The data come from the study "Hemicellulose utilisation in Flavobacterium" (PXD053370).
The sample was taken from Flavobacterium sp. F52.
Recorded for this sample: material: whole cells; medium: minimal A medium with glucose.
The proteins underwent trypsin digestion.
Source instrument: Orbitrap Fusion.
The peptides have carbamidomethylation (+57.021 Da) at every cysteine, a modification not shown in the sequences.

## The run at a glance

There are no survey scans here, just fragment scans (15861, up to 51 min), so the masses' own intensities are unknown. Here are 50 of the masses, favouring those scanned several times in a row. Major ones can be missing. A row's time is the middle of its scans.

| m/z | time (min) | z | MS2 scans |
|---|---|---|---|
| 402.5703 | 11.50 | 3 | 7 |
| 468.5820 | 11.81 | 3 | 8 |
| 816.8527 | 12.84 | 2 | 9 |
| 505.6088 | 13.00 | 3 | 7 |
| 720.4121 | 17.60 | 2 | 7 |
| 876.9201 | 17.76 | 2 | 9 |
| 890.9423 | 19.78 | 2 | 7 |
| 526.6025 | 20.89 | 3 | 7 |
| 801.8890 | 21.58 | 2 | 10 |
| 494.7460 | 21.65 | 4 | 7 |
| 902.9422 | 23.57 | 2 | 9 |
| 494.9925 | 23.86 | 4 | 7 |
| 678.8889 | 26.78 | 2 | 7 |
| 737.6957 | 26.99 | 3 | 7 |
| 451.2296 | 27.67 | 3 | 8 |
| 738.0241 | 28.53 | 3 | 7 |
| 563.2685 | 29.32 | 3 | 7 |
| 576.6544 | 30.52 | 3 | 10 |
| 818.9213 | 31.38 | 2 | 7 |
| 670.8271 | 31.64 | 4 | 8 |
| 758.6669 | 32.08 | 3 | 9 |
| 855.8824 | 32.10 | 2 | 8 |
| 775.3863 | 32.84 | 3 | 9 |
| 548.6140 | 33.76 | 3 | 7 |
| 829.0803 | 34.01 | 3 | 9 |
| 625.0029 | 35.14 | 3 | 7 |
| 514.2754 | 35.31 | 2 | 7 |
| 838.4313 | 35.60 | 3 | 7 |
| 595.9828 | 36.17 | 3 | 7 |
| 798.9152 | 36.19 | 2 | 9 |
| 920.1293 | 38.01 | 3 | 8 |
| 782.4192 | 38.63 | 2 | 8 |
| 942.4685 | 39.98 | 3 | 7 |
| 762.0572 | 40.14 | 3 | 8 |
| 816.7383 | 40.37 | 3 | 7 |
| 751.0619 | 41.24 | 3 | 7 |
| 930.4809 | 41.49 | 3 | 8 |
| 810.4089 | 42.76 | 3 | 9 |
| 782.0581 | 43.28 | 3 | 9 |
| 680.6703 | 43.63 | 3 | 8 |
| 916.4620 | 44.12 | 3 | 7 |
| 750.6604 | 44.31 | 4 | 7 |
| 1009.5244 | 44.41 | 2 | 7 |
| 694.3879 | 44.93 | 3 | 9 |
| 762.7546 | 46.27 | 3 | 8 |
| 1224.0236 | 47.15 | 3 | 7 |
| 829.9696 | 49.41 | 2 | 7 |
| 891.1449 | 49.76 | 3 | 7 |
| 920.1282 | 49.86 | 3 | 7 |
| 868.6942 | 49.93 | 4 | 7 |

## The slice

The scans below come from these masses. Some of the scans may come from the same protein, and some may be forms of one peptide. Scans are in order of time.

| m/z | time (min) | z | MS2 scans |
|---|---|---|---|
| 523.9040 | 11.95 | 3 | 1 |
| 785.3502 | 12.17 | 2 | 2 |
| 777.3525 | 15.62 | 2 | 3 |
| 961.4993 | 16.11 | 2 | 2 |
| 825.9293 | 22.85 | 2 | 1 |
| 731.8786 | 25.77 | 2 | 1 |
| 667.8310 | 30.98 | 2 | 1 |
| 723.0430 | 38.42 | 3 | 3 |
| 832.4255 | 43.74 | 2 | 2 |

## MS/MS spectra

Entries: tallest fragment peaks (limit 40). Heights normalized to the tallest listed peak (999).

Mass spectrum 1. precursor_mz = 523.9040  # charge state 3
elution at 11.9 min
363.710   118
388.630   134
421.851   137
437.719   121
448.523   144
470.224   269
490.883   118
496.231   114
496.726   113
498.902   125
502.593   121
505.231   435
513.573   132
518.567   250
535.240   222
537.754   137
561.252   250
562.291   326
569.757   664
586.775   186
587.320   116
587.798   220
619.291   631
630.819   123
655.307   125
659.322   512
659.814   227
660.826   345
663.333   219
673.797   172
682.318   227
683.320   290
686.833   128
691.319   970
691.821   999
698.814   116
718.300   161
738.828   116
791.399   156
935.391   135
Matched peaks:
y5: 562.291
y6 +T: 663.333
y7 +Q: 791.399
y9²⁺ +AM[Oxidation]: 505.231
y10²⁺ +E: 569.757
y11²⁺ +V: 619.291
y13²⁺ +GS: 691.319
y9-H2O²⁺: 496.231
y9-NH3²⁺: 496.726
y10-NH3²⁺: 561.252
y13-CH4SO²⁺: 659.322
y13-H2O²⁺: 682.318
y13²⁺ iso1: 691.821
Putative peptide: GMGSVEAM[Oxidation]QTGSKDR 0.99

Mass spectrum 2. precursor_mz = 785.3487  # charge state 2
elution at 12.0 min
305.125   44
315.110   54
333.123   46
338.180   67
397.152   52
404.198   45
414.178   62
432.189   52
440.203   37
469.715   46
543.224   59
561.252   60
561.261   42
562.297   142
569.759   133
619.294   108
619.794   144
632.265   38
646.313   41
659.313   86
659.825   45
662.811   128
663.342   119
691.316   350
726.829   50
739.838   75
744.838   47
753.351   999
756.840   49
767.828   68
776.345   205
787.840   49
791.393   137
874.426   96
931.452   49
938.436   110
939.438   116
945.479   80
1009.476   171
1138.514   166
The same neutral mass as scan 1, in a different charge state and at about the same time. Shared peaks include scan 1's y5, y6, y7, y10²⁺, y11²⁺ and y13²⁺.
Matched peaks:
y5: 562.297
y6 +T: 663.342
y7 +Q: 791.393
y8 +M[Oxidation]: 938.436
y8²⁺: 469.715
y9 +A: 1009.476
y10 +E: 1138.514
y10²⁺: 569.759
y11²⁺ +V: 619.294
y12²⁺ +S: 662.811
y13²⁺ +G: 691.316
y14²⁺ +M: 756.840
b4: 333.123
b5 +V: 432.189
b7 +EA: 632.265
y6-NH3: 646.313
y10-NH3²⁺: 561.252
b4-H2O: 315.110
b5-H2O: 414.178
b6-H2O: 543.224
a4: 305.125
a5: 404.198
precursor-CH4SO²⁺: 753.351
precursor-H2O²⁺: 776.345
y11²⁺ iso1: 619.794
y8 iso1: 939.438
Putative peptide: GMGSVEAM[Oxidation]QTGSKDR 0.99

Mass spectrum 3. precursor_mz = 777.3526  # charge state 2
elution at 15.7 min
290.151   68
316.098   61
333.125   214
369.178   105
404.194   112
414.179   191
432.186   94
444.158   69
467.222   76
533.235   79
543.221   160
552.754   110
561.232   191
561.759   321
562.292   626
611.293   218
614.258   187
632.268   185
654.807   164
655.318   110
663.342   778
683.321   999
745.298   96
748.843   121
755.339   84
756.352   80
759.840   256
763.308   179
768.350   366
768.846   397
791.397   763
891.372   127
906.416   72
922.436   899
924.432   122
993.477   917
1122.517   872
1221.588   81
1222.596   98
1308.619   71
Against scan 2, the neutral mass is about 15.99 Da lighter. Shared peaks include that scan's b4, b5, b7, y5, y6 and y7. Moved by the same mass, divided by the ion's charge: scan 2's y8 to 922.436, y9 to 993.477, y10 to 1122.517, y10²⁺ to 561.759, y11²⁺ to 611.293.
Matched peaks:
y5: 562.292
y6 +T: 663.342
y7 +Q: 791.397
y8 +M: 922.436
y9 +A: 993.477
y10 +E: 1122.517
y10²⁺: 561.759
y11 +V: 1221.588
y11²⁺: 611.293
y12 +S: 1308.619
y12²⁺: 654.807
y13²⁺ +G: 683.321
y14²⁺ +M: 748.843
b4: 333.125
b5 +V: 432.186
b6 +E: 561.232
b7 +A: 632.268
b8 +M: 763.308
b9 +Q: 891.372
y10-H2O²⁺: 552.754
b5-H2O: 414.179
b6-H2O: 543.221
b7-H2O: 614.258
b8-H2O: 745.298
a5: 404.194
a6: 533.235
precursor-H2O²⁺: 768.350
precursor-NH3²⁺: 768.846
y11 iso1: 1222.596
Putative peptide: GMGSVEAMQTGSKDR 0.99

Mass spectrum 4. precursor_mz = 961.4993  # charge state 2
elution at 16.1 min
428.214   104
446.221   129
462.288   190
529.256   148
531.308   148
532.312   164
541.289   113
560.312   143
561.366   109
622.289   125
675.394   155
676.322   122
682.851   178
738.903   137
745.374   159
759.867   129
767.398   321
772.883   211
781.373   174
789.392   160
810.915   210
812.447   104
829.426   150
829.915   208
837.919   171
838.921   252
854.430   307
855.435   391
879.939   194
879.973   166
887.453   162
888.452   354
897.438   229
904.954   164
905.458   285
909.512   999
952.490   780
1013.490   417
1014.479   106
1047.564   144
Matched peaks:
y4: 462.288
y5 +V: 561.366
y6 +N: 675.394
y7 +H: 812.447
y8 +P: 909.512
y14²⁺: 767.398
y15²⁺ +S: 810.915
y16²⁺ +S: 854.430
y17²⁺ +T: 904.954
b5: 446.221
b8 +ITE: 789.392
b10 +SH: 1013.490
b15²⁺: 781.373
b16²⁺ +I: 837.919
b17²⁺ +T: 888.452
b5-H2O: 428.214
b6-H2O: 541.289
b17-NH3²⁺: 879.939
precursor-H2O²⁺: 952.490
y17²⁺ iso1: 905.458
Putative peptide: ITSSGITESHPHNVTITK 0.99

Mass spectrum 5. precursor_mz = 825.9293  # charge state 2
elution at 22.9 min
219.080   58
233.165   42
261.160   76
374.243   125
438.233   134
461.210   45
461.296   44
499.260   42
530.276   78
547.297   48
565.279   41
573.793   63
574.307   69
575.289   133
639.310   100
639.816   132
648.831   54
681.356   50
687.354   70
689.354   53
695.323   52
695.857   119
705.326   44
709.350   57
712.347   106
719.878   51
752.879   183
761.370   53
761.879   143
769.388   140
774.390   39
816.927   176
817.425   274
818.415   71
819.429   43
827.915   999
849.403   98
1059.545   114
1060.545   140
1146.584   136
Matched peaks:
y3 +YQK: 438.233
y4 +H: 575.289
y5 +H: 712.347
y6 +H: 849.403
y8 +PL: 1059.545
y8²⁺: 530.276
y9 +S: 1146.584
y9²⁺: 573.793
y10²⁺ +M: 639.310
y11²⁺ +L: 695.857
y12²⁺ +F: 769.388
b2 +IF: 261.160
b3 +L: 374.243
b12²⁺: 752.879
y5-NH3: 695.323
y9-NH3²⁺: 565.279
b5-H2O: 574.307
a2: 233.165
precursor-H2O²⁺: 816.927
precursor-NH3²⁺: 817.425
int. MS: 219.080
y10²⁺ iso1: 639.816
y8 iso1: 1060.545
Putative peptide: IFLMSPLHHHYQK 0.99

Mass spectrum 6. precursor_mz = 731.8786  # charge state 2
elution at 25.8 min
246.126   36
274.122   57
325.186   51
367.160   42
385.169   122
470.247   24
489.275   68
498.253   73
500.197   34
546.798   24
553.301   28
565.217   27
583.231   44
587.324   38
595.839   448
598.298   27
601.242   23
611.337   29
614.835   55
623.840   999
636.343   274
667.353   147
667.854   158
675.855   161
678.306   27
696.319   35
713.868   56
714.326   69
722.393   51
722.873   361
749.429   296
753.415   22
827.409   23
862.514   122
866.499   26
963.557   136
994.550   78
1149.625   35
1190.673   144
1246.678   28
Matched peaks:
y4: 489.275
y5 +F: 636.343
y6 +I: 749.429
y7 +I: 862.514
y8 +T: 963.557
y9²⁺ +E: 546.798
y10 +G: 1149.625
y11 +P: 1246.678
y11²⁺: 623.840
y12²⁺ +S: 667.353
b5: 500.197
b6 +T: 601.242
b7 +I: 714.326
b8 +I: 827.409
y11-H2O²⁺: 614.835
b6-H2O: 583.231
b7-H2O: 696.319
precursor-H2O²⁺: 722.873
int. PGET: 385.169
int. PGETI: 498.253
int. PGETII: 611.337
y12²⁺ iso1: 667.854
Putative peptide: ESPGETIIFEGRK 0.99
Looks chimeric with: ICPVQITVYKDK, charge 2, m/z 732.40; its peaks: b2 274.122, b5 598.298, y6 753.415, y7 866.499, y8 994.550, y10 1190.673

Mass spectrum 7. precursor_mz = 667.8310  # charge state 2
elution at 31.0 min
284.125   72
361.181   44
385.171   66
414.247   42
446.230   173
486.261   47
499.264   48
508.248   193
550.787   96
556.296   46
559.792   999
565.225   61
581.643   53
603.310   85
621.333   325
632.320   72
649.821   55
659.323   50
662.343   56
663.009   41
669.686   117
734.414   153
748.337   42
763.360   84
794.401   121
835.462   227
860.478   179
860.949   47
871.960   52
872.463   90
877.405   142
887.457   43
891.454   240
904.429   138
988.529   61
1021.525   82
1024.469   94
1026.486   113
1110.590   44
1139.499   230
Compared with scan 6, the neutral mass is about 128.10 Da lighter. Moved by the same mass: scan 6's y4 to 361.181 (y3 here), y5 to 508.248 (y4 here), y6 to 621.333 (y5 here), y7 to 734.414 (y6 here), y8 to 835.462 (y7 here).
Matched peaks:
y3 +EGR: 361.181
y4 +F: 508.248
y5 +I: 621.333
y6 +I: 734.414
y7 +T: 835.462
y9 +GE: 1021.525
y10²⁺ +P: 559.792
y11²⁺ +S: 603.310
y10-H2O²⁺: 550.787
int. PGE: 284.125
int. PGET: 385.171
Putative peptide: ESPGETIIFEGR 0.99

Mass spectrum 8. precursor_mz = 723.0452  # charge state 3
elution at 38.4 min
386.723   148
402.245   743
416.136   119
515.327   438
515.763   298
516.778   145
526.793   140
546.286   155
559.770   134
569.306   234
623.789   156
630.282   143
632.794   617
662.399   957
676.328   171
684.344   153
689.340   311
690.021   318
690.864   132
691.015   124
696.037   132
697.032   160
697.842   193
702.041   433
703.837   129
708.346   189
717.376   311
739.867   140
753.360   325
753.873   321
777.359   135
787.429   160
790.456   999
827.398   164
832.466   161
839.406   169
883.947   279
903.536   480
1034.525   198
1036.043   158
Matched peaks:
y4: 402.245
y5 +I: 515.327
y6 +F: 662.399
y7 +Q: 790.456
y8 +L: 903.536
y10²⁺ +SM[Oxidation]: 569.306
y18²⁺: 1034.525
y18³⁺: 690.021
b7: 787.429
b9²⁺ +NE: 515.763
b11²⁺ +SM[Oxidation]: 632.794
b12²⁺ +L: 689.340
b13²⁺ +Q: 753.360
b11-H2O²⁺: 623.789
precursor-NH3³⁺: 717.376
Putative peptide: VPYKGELNESM[Oxidation]LQFIGGLR 0.90

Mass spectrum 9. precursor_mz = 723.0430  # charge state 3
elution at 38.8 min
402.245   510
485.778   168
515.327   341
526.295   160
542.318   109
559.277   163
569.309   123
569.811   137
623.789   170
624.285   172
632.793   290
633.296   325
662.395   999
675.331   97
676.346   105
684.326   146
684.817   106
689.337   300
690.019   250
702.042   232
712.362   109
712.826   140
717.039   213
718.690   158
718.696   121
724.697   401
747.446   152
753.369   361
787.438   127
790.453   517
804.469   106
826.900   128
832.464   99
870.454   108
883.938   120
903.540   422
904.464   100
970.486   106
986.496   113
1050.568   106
Same precursor as scan 8 and at about the same time. Recurring here: that scan's b13²⁺, y4, y5, y6, y7, y8, y10²⁺ and y18³⁺.
Matched peaks:
y4: 402.245
y5 +I: 515.327
y6 +F: 662.395
y7 +Q: 790.453
y8 +L: 903.540
y9 +M[Oxidation]: 1050.568
y10²⁺ +S: 569.309
y16²⁺: 904.464
y18³⁺ +PY: 690.019
b7: 787.438
b10²⁺ +NES: 559.277
b11²⁺ +M[Oxidation]: 632.793
b12²⁺ +L: 689.337
b13²⁺ +Q: 753.369
b14²⁺ +F: 826.900
b11-H2O²⁺: 623.789
b11-NH3²⁺: 624.285
precursor-H2O³⁺: 717.039
y10²⁺ iso1: 569.811
b11²⁺ iso1: 633.296
Putative peptide: VPYKGELNESM[Oxidation]LQFIGGLR 0.99

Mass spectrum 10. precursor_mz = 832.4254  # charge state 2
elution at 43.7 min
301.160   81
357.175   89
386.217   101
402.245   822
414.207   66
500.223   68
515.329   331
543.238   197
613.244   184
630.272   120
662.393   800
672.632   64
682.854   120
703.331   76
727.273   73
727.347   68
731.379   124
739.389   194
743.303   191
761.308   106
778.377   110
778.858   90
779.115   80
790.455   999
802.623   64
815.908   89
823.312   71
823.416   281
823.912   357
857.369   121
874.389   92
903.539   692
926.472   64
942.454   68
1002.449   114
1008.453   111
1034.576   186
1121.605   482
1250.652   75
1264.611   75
Compared with scan 9, this peptide measures about 503.27 Da lighter. The peaks in common include scan 9's y4, y5, y6, y7 and y8.
Matched peaks:
y4: 402.245
y5 +I: 515.329
y6 +F: 662.393
y7 +Q: 790.455
y8 +L: 903.539
y9 +M: 1034.576
y10 +S: 1121.605
y11 +E: 1250.652
y12²⁺ +N: 682.854
y13²⁺ +L: 739.389
b5: 543.238
b6 +S: 630.272
b7 +M: 761.308
b8 +L: 874.389
b9 +Q: 1002.449
b6-NH3: 613.244
b7-H2O: 743.303
b8-NH3: 857.369
precursor-H2O²⁺: 823.416
precursor-NH3²⁺: 823.912
int. ELN: 357.175
Putative peptide: GELNESMLQFIGGLR 0.99

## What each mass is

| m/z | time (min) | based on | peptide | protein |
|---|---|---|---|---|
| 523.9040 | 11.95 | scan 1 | GMGSVEAM[Oxidation]QTGSKDR | guaB |
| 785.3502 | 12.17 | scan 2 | GMGSVEAM[Oxidation]QTGSKDR | guaB |
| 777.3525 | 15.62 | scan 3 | GMGSVEAMQTGSKDR | guaB |
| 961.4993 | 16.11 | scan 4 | ITSSGITESHPHNVTITK | guaB |
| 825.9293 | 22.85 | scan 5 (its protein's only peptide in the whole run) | IFLMSPLHHHYQK | mraY (rests on one peptide) |
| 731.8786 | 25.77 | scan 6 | ESPGETIIFEGRK | guaB |
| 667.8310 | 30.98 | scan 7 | ESPGETIIFEGR | guaB |
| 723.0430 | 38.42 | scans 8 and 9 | VPYKGELNESM[Oxidation]LQFIGGLR | guaB |
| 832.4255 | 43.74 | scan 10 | GELNESMLQFIGGLR | guaB |

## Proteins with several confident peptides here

- Scans 1, 2, 3, 4, 6, 7, 8, 9 and 10: 6 peptides of Inosine-5'-monophosphate dehydrogenase (guaB, A0A444VY22, Flavobacterium anhuiense). These scans cover residues 372-384, 390-404, 425-443 and 466-483 of its 490 residues.